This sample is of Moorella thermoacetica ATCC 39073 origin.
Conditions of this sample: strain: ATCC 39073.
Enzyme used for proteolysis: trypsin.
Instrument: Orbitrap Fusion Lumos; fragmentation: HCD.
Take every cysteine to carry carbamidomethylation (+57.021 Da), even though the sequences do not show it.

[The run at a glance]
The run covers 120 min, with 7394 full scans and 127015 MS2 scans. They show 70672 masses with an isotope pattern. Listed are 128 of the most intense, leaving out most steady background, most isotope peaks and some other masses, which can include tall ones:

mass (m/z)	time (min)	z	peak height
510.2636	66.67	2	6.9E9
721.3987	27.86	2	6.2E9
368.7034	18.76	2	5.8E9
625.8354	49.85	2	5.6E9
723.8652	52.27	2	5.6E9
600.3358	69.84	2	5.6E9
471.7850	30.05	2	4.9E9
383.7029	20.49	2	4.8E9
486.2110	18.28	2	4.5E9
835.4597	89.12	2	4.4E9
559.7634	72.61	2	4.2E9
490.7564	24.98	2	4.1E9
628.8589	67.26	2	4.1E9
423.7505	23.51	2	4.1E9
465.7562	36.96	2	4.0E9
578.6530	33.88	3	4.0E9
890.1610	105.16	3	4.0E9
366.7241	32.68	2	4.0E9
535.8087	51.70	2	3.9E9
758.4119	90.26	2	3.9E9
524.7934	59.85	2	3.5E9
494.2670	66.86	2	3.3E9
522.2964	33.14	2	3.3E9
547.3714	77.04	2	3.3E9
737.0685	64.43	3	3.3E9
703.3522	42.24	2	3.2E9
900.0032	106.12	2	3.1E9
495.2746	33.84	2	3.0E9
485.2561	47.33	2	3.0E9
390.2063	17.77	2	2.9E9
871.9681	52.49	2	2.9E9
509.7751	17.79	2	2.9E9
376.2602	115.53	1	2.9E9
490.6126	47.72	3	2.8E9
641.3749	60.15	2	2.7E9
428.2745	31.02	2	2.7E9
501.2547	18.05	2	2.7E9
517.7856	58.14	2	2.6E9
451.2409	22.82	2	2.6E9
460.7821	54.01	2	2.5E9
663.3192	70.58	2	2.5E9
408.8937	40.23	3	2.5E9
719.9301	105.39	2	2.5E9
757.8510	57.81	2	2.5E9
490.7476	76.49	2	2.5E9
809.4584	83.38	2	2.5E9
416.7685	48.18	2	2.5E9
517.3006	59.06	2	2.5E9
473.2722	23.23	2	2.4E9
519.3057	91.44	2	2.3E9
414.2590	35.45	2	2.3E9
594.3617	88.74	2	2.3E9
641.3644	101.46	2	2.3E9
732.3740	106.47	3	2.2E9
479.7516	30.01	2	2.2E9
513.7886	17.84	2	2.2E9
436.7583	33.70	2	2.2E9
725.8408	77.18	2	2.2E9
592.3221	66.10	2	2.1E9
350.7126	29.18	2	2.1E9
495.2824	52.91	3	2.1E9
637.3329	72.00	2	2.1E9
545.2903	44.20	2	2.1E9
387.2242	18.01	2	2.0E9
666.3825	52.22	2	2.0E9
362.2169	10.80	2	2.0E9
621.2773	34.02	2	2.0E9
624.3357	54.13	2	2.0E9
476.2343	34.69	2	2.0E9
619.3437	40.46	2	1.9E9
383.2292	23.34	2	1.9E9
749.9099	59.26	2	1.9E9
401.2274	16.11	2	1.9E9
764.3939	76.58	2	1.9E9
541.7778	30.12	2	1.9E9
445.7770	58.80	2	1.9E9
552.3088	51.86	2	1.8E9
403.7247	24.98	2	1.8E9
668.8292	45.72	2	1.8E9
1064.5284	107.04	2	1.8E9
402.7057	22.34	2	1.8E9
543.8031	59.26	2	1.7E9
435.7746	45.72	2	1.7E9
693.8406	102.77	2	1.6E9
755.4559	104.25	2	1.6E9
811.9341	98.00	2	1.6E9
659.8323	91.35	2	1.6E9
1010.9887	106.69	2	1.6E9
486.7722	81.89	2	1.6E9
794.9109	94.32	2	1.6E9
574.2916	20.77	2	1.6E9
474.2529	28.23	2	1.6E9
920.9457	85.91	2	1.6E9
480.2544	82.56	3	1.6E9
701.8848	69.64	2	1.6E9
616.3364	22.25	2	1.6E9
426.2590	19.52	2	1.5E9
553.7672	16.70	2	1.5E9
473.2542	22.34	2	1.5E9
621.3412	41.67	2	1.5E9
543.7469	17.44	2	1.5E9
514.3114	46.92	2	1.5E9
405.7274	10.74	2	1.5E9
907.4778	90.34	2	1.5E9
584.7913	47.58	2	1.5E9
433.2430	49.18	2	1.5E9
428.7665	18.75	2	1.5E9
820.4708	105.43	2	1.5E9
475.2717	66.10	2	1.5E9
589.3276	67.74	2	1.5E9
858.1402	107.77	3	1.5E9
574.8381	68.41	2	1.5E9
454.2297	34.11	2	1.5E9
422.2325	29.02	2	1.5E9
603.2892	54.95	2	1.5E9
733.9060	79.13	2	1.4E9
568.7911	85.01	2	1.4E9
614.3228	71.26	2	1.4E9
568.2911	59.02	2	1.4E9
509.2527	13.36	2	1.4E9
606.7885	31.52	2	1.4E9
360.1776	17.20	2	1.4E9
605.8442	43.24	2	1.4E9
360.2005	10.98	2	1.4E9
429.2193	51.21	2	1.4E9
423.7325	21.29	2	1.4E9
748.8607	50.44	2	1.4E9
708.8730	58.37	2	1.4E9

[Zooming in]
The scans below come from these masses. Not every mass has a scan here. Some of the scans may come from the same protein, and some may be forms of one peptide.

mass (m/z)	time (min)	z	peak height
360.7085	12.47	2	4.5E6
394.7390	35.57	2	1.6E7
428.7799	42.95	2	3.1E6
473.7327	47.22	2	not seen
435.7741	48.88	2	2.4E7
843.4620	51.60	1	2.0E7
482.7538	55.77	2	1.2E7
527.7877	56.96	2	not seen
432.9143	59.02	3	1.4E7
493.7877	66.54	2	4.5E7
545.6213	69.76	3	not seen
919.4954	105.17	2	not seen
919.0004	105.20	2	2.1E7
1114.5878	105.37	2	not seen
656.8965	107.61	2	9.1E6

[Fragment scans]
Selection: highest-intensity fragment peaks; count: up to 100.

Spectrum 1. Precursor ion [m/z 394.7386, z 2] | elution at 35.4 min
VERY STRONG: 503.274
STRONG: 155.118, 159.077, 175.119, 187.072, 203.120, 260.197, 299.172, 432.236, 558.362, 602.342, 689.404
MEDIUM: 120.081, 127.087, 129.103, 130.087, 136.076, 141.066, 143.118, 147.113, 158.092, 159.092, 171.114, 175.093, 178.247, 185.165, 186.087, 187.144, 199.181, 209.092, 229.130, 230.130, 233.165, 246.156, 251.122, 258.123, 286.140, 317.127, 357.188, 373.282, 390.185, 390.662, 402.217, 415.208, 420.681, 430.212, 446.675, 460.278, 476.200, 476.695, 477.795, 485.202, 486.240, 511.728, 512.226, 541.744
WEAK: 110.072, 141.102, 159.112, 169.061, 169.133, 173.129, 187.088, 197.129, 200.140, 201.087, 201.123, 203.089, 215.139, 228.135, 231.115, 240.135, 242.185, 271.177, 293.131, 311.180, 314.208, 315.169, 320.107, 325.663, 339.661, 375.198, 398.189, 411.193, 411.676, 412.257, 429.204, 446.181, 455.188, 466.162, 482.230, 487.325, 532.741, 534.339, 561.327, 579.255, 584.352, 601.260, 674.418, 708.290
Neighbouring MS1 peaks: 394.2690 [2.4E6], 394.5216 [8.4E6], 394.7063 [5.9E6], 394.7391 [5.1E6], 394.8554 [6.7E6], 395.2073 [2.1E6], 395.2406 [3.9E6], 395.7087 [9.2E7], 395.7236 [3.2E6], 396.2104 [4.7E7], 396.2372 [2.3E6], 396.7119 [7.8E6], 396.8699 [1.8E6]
Matched peaks: 147.113 y1 +K, 260.197 y2 +L, 373.282 y3 +L, 487.325 y4 +N, 558.362 y5 +A, 689.404 y6 +M, 231.115 b2 +VM, 129.103 y1-H2O, 130.087 y1-NH3, 242.185 y2-H2O, 398.189 b4-H2O, 203.120 a2
Call: VMANLLK (secure)
Apparently also in the isolation window: DAVAWAR, 2+, precursor 394.71. Ions: 175.119 y1, 187.072 b2, 246.156 y2, 286.140 b3, 432.236 y3, 503.274 y4, 602.342 y5

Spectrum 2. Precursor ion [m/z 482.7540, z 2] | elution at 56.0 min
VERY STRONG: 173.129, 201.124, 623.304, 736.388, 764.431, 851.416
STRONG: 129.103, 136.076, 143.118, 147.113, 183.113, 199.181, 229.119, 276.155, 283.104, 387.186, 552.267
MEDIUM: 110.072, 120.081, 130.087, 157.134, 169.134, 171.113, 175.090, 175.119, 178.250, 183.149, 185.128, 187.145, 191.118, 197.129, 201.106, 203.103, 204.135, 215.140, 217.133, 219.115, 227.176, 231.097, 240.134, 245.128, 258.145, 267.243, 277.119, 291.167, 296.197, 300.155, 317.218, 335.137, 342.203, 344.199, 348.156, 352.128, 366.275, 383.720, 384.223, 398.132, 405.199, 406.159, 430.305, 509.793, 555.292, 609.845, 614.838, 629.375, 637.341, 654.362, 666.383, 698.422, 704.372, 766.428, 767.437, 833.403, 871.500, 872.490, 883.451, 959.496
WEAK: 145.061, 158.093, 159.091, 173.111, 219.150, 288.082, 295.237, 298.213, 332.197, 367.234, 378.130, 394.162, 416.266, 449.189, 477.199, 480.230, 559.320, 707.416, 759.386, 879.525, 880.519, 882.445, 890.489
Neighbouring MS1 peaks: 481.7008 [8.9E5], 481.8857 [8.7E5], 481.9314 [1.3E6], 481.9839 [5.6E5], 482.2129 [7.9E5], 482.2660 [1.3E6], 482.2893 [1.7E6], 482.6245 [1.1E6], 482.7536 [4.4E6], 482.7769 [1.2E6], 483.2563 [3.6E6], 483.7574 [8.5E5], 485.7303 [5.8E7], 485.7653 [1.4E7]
Matched peaks: 147.113 y1 +K, 276.155 y2 +E, 405.199 y3 +E, 552.267 y4 +F, 623.304 y5 +A, 736.388 y6 +L, 851.416 y7 +D, 229.119 b2 +LD, 342.203 b3 +L, 129.103 y1-H2O, 130.087 y1-NH3, 258.145 y2-H2O, 387.186 y3-H2O, 833.403 y7-H2O, 201.124 a2, 300.155 internal DLA, 332.197 internal LAF, 348.156 internal AFE, 406.159 internal FEE, 477.199 internal AFEE, 120.081 imm F
Call: LDLAFEEK (secure)

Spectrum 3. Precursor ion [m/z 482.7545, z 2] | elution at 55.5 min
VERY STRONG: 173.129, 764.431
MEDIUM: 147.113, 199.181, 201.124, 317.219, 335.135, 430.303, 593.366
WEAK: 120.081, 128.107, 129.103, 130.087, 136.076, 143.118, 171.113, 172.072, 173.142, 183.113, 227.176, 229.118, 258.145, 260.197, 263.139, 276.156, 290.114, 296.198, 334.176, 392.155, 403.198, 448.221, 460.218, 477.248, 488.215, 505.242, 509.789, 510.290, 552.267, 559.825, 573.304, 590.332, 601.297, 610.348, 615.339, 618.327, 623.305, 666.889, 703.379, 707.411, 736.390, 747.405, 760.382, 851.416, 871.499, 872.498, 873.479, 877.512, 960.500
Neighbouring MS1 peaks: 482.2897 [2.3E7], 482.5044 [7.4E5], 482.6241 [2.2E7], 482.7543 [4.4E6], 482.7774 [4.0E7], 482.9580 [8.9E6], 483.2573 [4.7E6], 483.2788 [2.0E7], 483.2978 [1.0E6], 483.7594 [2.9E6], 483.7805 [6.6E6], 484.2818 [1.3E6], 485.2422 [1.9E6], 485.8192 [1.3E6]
The same precursor as scan 2. The peaks in common include that scan's b2, y1, y2, y4, y5, y6 and y7.
Matched peaks: 147.113 y1 +K, 276.156 y2 +E, 552.267 y4 +FE, 623.305 y5 +A, 736.390 y6 +L, 851.416 y7 +D, 229.118 b2 +LD, 129.103 y1-H2O, 130.087 y1-NH3, 258.145 y2-H2O, 201.124 a2, 120.081 imm F
Call: LDLAFEEK (probable)
Apparently also in the isolation window: SLGNYIGIK, 2+, precursor 482.78. Ions: 260.197 y2, 317.219 y3, 430.303 y4, 593.366 y5, 707.411 y6, 764.431 y7, 877.512 y8

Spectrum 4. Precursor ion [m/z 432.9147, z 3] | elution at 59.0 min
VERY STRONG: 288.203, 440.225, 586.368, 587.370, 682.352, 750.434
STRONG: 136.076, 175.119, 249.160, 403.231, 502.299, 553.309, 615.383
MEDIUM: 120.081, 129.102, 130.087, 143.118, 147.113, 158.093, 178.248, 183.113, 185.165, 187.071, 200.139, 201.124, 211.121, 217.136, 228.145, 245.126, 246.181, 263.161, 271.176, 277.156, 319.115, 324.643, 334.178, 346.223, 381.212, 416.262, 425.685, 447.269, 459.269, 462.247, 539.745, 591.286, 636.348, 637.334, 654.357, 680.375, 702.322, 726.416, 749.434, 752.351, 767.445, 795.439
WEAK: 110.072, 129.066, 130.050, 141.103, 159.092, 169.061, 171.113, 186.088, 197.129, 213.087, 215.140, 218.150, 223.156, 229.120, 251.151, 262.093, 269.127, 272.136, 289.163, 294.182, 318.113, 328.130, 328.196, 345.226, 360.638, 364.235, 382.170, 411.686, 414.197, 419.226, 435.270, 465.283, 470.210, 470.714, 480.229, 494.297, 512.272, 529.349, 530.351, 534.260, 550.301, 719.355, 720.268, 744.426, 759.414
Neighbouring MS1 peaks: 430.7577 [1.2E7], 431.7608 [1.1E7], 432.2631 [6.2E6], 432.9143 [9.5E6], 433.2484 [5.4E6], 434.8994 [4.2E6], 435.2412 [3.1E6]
Matched peaks: 175.119 y1 +R, 288.203 y2 +L, 403.231 y3 +D, 502.299 y4 +V, 615.383 y5 +L, 744.426 y6 +E, 228.145 b2 +AR, 440.225 b4 +PD, 553.309 b5 +L, 277.156 b5++, 682.352 b6 +E, 795.439 b7 +L, 158.093 y1-NH3, 271.176 y2-NH3, 726.416 y6-H2O, 211.121 b2-NH3, 654.357 a6, 767.445 a7
Call: ARPDLELVDLR (secure)

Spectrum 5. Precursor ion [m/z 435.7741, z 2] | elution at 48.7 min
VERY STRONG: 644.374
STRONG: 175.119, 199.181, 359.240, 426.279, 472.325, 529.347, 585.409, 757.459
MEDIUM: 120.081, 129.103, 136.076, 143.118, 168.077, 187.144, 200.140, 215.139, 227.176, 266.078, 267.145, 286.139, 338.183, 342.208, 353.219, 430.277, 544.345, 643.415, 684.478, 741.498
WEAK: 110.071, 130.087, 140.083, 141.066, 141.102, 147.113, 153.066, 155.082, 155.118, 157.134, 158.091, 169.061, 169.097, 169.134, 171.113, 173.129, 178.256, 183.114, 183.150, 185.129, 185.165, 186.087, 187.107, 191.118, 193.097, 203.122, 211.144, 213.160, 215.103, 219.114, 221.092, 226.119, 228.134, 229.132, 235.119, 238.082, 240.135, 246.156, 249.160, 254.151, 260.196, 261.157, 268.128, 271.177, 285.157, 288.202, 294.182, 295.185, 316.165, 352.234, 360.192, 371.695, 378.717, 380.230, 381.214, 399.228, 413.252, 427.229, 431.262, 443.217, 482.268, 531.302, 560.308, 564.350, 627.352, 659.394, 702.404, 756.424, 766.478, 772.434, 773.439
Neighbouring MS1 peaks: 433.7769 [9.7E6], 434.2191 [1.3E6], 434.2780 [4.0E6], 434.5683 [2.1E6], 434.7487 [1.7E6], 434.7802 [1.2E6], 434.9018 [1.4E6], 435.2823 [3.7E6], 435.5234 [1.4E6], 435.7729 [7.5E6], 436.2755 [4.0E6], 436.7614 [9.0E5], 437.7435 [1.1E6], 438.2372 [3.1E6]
Matched peaks: 175.119 y1 +R, 246.156 y2 +A, 359.240 y3 +L, 430.277 y4 +A, 529.347 y5 +V, 644.374 y6 +D, 757.459 y7 +L, 227.176 b2 +IL, 158.091 y1-NH3, 229.132 y2-NH3, 413.252 y4-NH3, 627.352 y6-NH3, 199.181 a2, 143.118 internal VA-CO, 157.134 internal AL-CO, 171.113 internal VA, 185.129 internal AL, 187.107 internal DV-CO, 215.103 internal DV, 286.139 internal DVA
Call: ILDVALAR (secure)

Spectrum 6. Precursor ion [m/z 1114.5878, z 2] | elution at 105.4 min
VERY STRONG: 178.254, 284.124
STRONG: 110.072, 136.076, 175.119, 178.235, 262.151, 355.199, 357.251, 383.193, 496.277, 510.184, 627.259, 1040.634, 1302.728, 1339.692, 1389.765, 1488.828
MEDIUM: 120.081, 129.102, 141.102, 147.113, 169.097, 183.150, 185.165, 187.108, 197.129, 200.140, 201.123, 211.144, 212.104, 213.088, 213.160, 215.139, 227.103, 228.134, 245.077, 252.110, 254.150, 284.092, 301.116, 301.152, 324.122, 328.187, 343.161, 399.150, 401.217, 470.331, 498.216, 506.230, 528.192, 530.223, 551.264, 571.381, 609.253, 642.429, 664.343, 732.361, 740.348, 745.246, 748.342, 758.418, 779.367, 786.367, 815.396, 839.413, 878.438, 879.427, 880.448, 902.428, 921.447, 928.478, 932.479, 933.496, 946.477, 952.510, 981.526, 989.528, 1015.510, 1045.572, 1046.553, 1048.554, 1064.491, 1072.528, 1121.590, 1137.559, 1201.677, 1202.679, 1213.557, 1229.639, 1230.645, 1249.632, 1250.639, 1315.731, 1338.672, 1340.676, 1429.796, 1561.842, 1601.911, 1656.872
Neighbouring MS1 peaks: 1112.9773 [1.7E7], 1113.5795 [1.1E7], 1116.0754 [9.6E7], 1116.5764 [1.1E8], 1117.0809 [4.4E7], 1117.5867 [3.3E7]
Matched peaks: 147.113 y1 +K, 357.251 y3 +PI, 470.331 y4 +L, 571.381 y5 +T, 1302.728 y12, 1389.765 y13 +S, 1488.828 y14 +V, 1601.911 y15 +L, 245.077 b2 +ED, 528.192 b5 +PAD, 627.259 b6 +V, 740.348 b7 +L, 839.413 b8 +V, 129.102 y1-H2O, 324.122 b3-H2O, 510.184 b5-H2O, 609.253 b6-H2O, 284.124 internal DPA, 328.187 internal DVL, 383.193 internal PADV, 399.150 internal DPAD, 496.277 internal PADVL, 136.076 imm Y
Call: EDPADVLVSPEGYTLATLPIK (secure)

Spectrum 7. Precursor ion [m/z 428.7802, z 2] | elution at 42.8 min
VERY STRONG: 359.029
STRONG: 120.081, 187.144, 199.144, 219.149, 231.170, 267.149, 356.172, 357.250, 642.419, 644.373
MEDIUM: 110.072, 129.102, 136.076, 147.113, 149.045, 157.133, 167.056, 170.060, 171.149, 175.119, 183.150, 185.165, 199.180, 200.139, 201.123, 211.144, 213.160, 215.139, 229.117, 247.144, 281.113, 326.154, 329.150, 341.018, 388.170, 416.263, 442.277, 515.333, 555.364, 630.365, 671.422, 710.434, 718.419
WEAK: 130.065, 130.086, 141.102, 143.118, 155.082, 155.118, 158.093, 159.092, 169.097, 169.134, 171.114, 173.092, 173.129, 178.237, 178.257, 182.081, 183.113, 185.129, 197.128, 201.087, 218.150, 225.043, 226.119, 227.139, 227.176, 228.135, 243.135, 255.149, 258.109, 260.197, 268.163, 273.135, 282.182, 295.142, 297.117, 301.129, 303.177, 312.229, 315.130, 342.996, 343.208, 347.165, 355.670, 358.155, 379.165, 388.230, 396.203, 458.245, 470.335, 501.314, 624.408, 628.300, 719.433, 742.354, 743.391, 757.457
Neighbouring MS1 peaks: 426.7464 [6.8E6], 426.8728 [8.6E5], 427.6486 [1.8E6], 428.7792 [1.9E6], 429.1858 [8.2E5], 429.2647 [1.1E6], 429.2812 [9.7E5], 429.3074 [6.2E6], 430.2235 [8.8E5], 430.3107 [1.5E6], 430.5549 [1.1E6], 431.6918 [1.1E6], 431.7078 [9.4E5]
Against scan 6, this peptide measures about 1371.62 Da lighter. The peaks in common include scan 6's y1, y3 and y4.
Matched peaks: 147.113 y1 +K, 260.197 y2 +I, 357.250 y3 +P, 470.335 y4 +L, 642.419 y6 +AT, 215.139 b2 +TL, 129.102 y1-H2O, 130.086 y1-NH3, 624.408 y6-H2O, 197.128 b2-H2O, 268.163 b3-H2O, 187.144 a2
Call: TLATLPIK (favoured)

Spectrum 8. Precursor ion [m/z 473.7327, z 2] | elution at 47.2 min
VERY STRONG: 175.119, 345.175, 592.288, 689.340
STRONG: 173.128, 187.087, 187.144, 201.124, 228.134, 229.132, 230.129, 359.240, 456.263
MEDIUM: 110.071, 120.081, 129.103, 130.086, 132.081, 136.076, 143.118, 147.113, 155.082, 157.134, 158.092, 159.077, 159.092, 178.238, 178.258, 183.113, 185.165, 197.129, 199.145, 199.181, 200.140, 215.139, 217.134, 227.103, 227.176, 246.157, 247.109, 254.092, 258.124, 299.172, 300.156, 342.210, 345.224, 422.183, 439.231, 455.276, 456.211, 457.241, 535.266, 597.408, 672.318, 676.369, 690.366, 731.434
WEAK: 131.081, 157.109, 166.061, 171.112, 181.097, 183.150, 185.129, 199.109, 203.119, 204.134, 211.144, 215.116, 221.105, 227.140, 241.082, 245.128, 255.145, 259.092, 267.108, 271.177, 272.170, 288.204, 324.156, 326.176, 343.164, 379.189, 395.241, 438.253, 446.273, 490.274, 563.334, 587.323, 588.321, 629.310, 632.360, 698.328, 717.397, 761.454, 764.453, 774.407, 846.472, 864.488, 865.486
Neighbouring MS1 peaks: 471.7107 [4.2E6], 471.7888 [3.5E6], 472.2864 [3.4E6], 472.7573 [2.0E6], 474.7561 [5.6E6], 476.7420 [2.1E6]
Matched peaks: 175.119 y1 +R, 422.183 y3 +SC, 535.266 y4 +L, 592.288 y5 +G, 689.340 y6 +P, 345.175 y6++, 258.124 b2 +AW, 157.109 y1-H2O, 158.092 y1-NH3, 672.318 y6-NH3, 230.129 a2, 159.092 imm W
Call: AWPGLSCR (favoured)

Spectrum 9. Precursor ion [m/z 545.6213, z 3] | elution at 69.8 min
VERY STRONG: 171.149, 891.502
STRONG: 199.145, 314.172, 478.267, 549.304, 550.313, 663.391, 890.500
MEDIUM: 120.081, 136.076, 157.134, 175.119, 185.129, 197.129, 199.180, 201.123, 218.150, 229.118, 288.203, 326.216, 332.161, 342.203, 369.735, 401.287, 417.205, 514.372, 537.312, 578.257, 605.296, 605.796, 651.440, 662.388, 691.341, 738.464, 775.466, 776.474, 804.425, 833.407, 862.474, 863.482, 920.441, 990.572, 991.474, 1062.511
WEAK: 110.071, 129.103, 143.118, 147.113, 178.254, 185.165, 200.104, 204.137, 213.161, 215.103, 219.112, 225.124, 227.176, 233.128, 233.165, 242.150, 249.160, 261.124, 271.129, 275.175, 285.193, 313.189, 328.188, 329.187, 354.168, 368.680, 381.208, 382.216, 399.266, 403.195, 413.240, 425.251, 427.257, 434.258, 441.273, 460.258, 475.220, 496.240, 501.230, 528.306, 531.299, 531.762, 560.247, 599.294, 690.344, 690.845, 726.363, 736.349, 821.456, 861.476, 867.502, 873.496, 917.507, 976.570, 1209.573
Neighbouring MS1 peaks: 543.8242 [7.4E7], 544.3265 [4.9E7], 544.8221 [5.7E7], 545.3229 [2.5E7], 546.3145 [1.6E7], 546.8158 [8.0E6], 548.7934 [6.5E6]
Matched peaks: 175.119 y1 +R, 599.294 y4 +FNY, 736.349 y5 +H, 368.680 y5++, 833.407 y6 +P, 417.205 y6++, 920.441 y7 +S, 991.474 y8 +A, 496.240 y8++, 1062.511 y9 +A, 531.762 y9++, 1209.573 y10 +F, 605.296 y10++, 690.344 y12++ +GL, 185.129 b2 +LA, 313.189 b4 +AG, 157.134 a2, 285.193 a4, 110.071 imm H, 120.081 imm F, 136.076 imm Y, 605.796 y10++ 13C, 690.845 y12++ 13C
Call: LAAGLFAASPHFNYR (secure)
Apparently also in the isolation window: VVDLLAPYAK, 2+, precursor 544.82. Ions: 147.113 y1, 199.145 b2, 218.150 y2, 314.172 b3, 427.257 b4, 478.267 y4, 549.304 y5, 662.388 y6, 890.500 y8

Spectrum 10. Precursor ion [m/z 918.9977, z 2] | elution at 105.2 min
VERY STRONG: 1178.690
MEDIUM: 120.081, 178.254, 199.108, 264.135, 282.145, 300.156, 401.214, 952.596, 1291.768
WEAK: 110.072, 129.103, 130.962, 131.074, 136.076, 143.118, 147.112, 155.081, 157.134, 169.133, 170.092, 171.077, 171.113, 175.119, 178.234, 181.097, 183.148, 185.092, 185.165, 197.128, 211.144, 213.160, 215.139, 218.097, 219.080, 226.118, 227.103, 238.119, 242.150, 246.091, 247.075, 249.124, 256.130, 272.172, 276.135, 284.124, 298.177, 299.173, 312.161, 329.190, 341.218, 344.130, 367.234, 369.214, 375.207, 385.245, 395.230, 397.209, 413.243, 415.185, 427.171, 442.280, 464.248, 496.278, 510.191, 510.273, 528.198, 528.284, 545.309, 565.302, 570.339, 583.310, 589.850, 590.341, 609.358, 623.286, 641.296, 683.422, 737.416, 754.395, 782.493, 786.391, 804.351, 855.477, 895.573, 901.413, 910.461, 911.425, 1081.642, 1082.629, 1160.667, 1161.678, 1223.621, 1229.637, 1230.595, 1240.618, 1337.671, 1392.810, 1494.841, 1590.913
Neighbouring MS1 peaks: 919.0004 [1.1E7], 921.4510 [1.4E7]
Matched peaks: 175.119 y1 +R, 272.172 y2 +P, 329.190 y3 +G, 442.280 y4 +I, 570.339 y6 +GA, 683.422 y7 +I, 782.493 y8 +V, 895.573 y9 +L, 952.596 y10 +G, 1081.642 y11 +E, 1178.690 y12 +P, 589.850 y12++, 1291.768 y13 +L, 1392.810 y14 +T, 1590.913 y16 +PT, 247.075 b2 +DM, 344.130 b3 +P, 312.161 y3-NH3, 496.278 y5-NH3, 1160.667 y12-H2O, 1161.678 y12-NH3, 427.171 b4-H2O, 641.296 b6-H2O, 219.080 a2, 143.118 internal GL-CO, 155.081 internal GP, 171.113 internal GL, 181.097 internal PT-H2O, 183.148 internal LP-CO, 185.165 internal LV-CO, 197.128 internal TL-H2O, 199.108 internal PT, 211.144 internal LP, 213.160 internal LV, 215.139 internal TL, 227.103 internal PE, 242.150 internal IGA, 282.145 internal PTT-H2O, 284.124 internal PEG, 299.173 internal GAIG, 300.156 internal PTT, 341.218 internal VIGA, 397.209 internal LPEG, 413.243 internal PTTL, 609.358 internal PEGLVI
Call: DMPTTLPEGLVIGAIGPR (secure)

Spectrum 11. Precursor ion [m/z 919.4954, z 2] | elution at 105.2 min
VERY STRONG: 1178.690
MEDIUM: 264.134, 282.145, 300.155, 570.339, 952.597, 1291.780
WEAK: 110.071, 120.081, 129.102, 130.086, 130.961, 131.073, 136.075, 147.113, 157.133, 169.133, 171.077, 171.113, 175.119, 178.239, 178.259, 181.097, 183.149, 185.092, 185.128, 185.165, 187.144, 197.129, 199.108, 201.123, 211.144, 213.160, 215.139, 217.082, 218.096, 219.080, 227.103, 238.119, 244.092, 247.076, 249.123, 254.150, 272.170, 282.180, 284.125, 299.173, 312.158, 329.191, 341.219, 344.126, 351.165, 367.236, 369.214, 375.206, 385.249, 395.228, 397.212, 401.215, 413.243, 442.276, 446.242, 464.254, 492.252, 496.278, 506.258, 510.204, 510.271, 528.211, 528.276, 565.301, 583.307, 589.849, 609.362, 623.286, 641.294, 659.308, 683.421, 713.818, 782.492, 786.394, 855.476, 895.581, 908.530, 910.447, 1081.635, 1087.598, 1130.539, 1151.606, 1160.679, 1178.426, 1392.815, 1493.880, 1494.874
Matched peaks: 175.119 y1 +R, 272.170 y2 +P, 329.191 y3 +G, 442.276 y4 +I, 570.339 y6 +GA, 683.421 y7 +I, 782.492 y8 +V, 895.581 y9 +L, 952.597 y10 +G, 1081.635 y11 +E, 1178.690 y12 +P, 589.849 y12++, 1291.780 y13 +L, 1392.815 y14 +T, 1493.880 y15 +T, 247.076 b2 +DM, 344.126 b3 +P, 659.308 b6 +TTL, 1160.679 y12-H2O, 528.211 b5-H2O, 641.294 b6-H2O, 219.080 a2, 157.133 internal AI-CO, 171.113 internal GL, 181.097 internal PT-H2O, 183.149 internal LP-CO, 185.128 internal AI, 185.165 internal LV-CO, 187.144 internal TL-CO, 197.129 internal TL-H2O, 199.108 internal PT, 211.144 internal LP, 213.160 internal LV, 215.139 internal TL, 227.103 internal PE, 282.145 internal PTT-H2O, 284.125 internal PEG, 299.173 internal GAIG, 300.155 internal PTT, 341.219 internal VIGA, 397.212 internal LPEG, 413.243 internal PTTL, 496.278 internal PEGLV, 609.362 internal PEGLVI, 1494.874 y15 13C
Call: DMPTTLPEGLVIGAIGPR via the M+1 peak (secure)

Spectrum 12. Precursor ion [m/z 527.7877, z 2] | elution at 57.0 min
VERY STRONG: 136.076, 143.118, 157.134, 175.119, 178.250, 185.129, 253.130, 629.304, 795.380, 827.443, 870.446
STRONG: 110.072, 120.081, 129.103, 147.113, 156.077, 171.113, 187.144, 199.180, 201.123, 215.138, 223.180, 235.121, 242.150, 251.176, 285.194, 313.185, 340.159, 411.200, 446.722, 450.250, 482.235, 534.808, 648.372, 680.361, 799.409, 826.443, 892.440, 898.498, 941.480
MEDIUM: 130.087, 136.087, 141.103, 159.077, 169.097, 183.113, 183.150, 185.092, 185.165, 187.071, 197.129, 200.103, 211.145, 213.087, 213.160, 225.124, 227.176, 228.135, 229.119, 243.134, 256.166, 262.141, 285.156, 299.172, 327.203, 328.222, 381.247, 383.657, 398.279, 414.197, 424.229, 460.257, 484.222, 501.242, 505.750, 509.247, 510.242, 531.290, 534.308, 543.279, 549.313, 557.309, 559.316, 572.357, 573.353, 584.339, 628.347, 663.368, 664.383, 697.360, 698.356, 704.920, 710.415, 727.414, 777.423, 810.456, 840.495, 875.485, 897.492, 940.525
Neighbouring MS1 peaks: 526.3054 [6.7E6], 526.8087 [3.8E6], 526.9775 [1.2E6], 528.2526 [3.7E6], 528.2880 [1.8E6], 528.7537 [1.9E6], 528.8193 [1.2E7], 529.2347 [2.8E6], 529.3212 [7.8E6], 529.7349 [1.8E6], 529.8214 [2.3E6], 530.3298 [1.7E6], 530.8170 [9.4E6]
Against scan 9, this peptide measures about 580.28 Da lighter. Shared peaks include that scan's b2 and b4. Shifted by that mass: that scan's y6 to 253.130 (y2 here), y7 to 340.159 (y3 here), y8 to 411.200 (y4 here), y9 to 482.235 (y5 here), y10 to 629.304 (y6 here).
Matched peaks: 156.077 y1 +H, 253.130 y2 +P, 340.159 y3 +S, 411.200 y4 +A, 482.235 y5 +A, 629.304 y6 +F, 799.409 y8 +GL, 870.446 y9 +A, 941.480 y10 +A, 185.129 b2 +LA, 256.166 b3 +A, 313.185 b4 +G, 157.134 a2, 285.194 a4, 200.103 internal AAG, 242.150 internal AGL, 110.072 imm H, 120.081 imm F
Call: LAAGLFAASPH (secure)

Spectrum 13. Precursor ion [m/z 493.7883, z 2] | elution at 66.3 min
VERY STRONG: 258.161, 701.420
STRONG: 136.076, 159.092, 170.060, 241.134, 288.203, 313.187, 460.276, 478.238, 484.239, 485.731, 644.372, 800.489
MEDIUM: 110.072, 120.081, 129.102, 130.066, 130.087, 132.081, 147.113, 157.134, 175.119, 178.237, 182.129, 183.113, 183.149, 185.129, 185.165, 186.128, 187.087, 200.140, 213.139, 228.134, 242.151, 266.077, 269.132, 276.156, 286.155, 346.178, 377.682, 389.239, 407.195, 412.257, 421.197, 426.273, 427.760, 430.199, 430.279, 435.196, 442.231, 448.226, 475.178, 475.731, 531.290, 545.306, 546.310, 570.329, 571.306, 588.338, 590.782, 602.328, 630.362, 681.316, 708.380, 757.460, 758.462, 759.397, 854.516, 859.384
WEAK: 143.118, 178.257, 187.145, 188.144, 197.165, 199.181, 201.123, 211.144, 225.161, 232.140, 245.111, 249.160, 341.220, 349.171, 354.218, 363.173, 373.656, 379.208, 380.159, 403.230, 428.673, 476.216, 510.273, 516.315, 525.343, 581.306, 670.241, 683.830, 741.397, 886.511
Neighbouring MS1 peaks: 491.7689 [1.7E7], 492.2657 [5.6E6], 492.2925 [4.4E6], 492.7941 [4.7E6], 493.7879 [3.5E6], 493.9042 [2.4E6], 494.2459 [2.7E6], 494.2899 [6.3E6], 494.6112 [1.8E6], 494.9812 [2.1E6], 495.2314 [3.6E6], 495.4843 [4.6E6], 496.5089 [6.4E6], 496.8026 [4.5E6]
Matched peaks: 147.113 y1 +K, 276.156 y2 +E, 389.239 y3 +L, 460.276 y4 +A, 588.338 y5 +Q, 701.420 y6 +I, 800.489 y7 +V, 286.155 b2 +WV, 129.102 y1-H2O, 130.087 y1-NH3, 570.329 y5-H2O, 571.306 y5-NH3, 510.273 b4-NH3, 581.306 b5-NH3, 258.161 a2, 313.187 internal IQA, 341.220 internal VIQ, 412.257 internal VIQA, 426.273 internal IQAL, 442.231 internal QALE, 159.092 imm W
Call: WVIQALEK (secure)

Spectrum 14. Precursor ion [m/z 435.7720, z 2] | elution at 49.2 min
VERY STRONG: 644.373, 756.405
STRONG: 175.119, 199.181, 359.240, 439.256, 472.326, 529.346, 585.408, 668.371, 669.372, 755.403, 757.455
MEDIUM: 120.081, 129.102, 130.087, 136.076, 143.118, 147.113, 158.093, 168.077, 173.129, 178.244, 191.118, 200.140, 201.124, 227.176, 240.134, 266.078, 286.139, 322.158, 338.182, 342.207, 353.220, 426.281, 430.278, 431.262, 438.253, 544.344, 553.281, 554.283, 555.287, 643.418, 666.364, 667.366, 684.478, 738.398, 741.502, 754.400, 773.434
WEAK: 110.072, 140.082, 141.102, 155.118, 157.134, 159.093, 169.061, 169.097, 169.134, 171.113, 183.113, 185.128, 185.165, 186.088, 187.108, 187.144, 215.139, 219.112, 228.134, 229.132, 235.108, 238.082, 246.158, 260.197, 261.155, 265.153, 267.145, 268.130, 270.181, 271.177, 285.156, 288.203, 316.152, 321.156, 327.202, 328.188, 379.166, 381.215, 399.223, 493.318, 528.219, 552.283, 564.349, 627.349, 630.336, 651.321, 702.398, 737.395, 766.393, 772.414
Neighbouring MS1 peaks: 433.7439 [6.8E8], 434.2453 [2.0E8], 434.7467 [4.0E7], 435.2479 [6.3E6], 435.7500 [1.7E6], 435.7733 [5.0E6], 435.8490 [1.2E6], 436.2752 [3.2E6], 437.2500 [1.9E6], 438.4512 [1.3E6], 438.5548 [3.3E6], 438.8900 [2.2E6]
Same precursor as scan 5 and at about the same time. Shared peaks include scan 5's b2, y1, y2, y3, y4, y5, y6 and y7.
Matched peaks: 175.119 y1 +R, 246.158 y2 +A, 359.240 y3 +L, 430.278 y4 +A, 529.346 y5 +V, 644.373 y6 +D, 757.455 y7 +L, 227.176 b2 +IL, 158.093 y1-NH3, 229.132 y2-NH3, 627.349 y6-NH3, 199.181 a2, 286.139 internal DVA, 328.188 internal LDV, 399.223 internal LDVA
Call: ILDVALAR (probable)

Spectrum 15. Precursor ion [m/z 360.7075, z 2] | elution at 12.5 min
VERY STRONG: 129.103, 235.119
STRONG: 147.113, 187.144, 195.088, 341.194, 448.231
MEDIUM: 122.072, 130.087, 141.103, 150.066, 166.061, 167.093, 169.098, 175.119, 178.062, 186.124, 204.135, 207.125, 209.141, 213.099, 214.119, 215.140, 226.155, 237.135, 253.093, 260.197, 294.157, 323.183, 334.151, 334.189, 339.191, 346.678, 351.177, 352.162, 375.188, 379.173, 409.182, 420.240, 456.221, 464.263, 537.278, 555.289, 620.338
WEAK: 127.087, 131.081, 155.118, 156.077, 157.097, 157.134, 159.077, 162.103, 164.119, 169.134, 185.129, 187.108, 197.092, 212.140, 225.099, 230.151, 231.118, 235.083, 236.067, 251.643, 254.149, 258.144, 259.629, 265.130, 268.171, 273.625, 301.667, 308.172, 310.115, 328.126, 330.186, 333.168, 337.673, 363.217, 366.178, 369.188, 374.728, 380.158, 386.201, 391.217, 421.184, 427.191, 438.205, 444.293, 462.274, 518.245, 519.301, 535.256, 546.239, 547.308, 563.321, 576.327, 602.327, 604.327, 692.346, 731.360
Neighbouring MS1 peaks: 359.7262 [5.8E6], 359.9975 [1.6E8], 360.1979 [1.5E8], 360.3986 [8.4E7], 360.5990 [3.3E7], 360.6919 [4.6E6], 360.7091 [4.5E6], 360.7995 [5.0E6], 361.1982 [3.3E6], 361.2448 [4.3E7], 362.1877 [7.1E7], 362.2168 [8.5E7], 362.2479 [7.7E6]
Matched peaks: nothing assigned
Call: no confident match

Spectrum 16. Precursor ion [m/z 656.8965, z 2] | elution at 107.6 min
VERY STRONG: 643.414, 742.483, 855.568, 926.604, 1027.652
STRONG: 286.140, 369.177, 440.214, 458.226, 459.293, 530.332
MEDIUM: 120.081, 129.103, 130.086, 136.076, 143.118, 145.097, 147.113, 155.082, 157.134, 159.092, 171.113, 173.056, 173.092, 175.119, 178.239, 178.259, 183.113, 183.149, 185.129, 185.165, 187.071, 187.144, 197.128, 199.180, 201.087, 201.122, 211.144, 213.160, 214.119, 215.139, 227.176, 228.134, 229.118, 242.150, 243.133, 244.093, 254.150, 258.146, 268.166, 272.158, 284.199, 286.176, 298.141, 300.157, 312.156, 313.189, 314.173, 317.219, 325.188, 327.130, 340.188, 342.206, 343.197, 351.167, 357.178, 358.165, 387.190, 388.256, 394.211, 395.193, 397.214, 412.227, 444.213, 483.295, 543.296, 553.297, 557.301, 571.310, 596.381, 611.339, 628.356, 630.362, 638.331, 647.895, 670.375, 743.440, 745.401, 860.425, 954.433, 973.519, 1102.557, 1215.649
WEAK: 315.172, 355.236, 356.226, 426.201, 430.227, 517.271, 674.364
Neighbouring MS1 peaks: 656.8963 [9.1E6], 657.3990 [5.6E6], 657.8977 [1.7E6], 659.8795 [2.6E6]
Matched peaks: 147.113 y1 +K, 317.219 y3 +GL, 388.256 y4 +A, 459.293 y5 +A, 530.332 y6 +A, 643.414 y7 +L, 742.483 y8 +V, 855.568 y9 +I, 926.604 y10 +A, 1027.652 y11 +T, 173.056 b2 +DG, 286.140 b3 +L, 387.190 b4 +T, 458.226 b5 +A, 571.310 b6 +I, 670.375 b7 +V, 129.103 y1-H2O, 130.086 y1-NH3, 369.177 b4-H2O, 440.214 b5-H2O, 553.297 b6-H2O, 258.146 a3, 430.227 a5, 647.895 parent-H2O++, 143.118 internal GL-CO, 145.097 internal TA-CO, 155.082 internal TA-H2O, 157.134 internal AI-CO, 171.113 internal GL, 173.092 internal TA, 185.129 internal AI, 185.165 internal IV-CO, 187.144 internal LT-CO, 197.128 internal LT-H2O, 213.160 internal IV, 214.119 internal AAA, 215.139 internal LT, 242.150 internal AGL, 254.150 internal GLT-H2O, 268.166 internal LTA-H2O, 272.158 internal GLT, 284.199 internal AIV, 286.176 internal LTA, 313.189 internal AAGL, 343.197 internal GLTA, 355.236 internal VLAA
Call: DGLTAIVLAAAGLK (secure)

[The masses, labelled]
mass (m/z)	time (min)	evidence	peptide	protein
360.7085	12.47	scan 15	not assigned	-
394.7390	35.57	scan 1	VMANLLK	Amylo-alpha-1,6-glucosidase (Q2RIR0)
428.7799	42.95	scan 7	TLATLPIK (uncertain)	hemC, if the peptide is right
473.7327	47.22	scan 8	AWPGLSCR (uncertain)	hemC, if the peptide is right
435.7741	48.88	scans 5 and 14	ILDVALAR	hemC
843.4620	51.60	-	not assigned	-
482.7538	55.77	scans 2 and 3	LDLAFEEK	Amylo-alpha-1,6-glucosidase (Q2RIR0)
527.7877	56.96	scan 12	LAAGLFAASPH	Amylo-alpha-1,6-glucosidase (Q2RIR0)
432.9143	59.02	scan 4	ARPDLELVDLR	hemC
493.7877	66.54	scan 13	WVIQALEK	hemC
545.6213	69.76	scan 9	LAAGLFAASPHFNYR	Amylo-alpha-1,6-glucosidase (Q2RIR0)
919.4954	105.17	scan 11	DMPTTLPEGLVIGAIGPR via the M+1 peak	hemC
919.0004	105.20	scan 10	DMPTTLPEGLVIGAIGPR	hemC
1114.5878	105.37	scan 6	EDPADVLVSPEGYTLATLPIK	hemC
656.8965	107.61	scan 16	DGLTAIVLAAAGLK	hemC

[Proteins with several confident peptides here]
- Scans 1, 2, 3, 9 and 12: 4 peptides of Amylo-alpha-1,6-glucosidase (Moth_1366, Q2RIR0). These scans cover residues 601-615, 692-699 and 703-709 of its 720 residues.
- Scans 4, 5, 6, 10, 11, 13, 14 and 16: 6 peptides of Porphobilinogen deaminase (hemC, Q2RJ26). These scans cover residues 20-27, 46-53, 82-120, 137-147 and 160-173 of its 313 residues. Scans 7 and 8 may belong here too.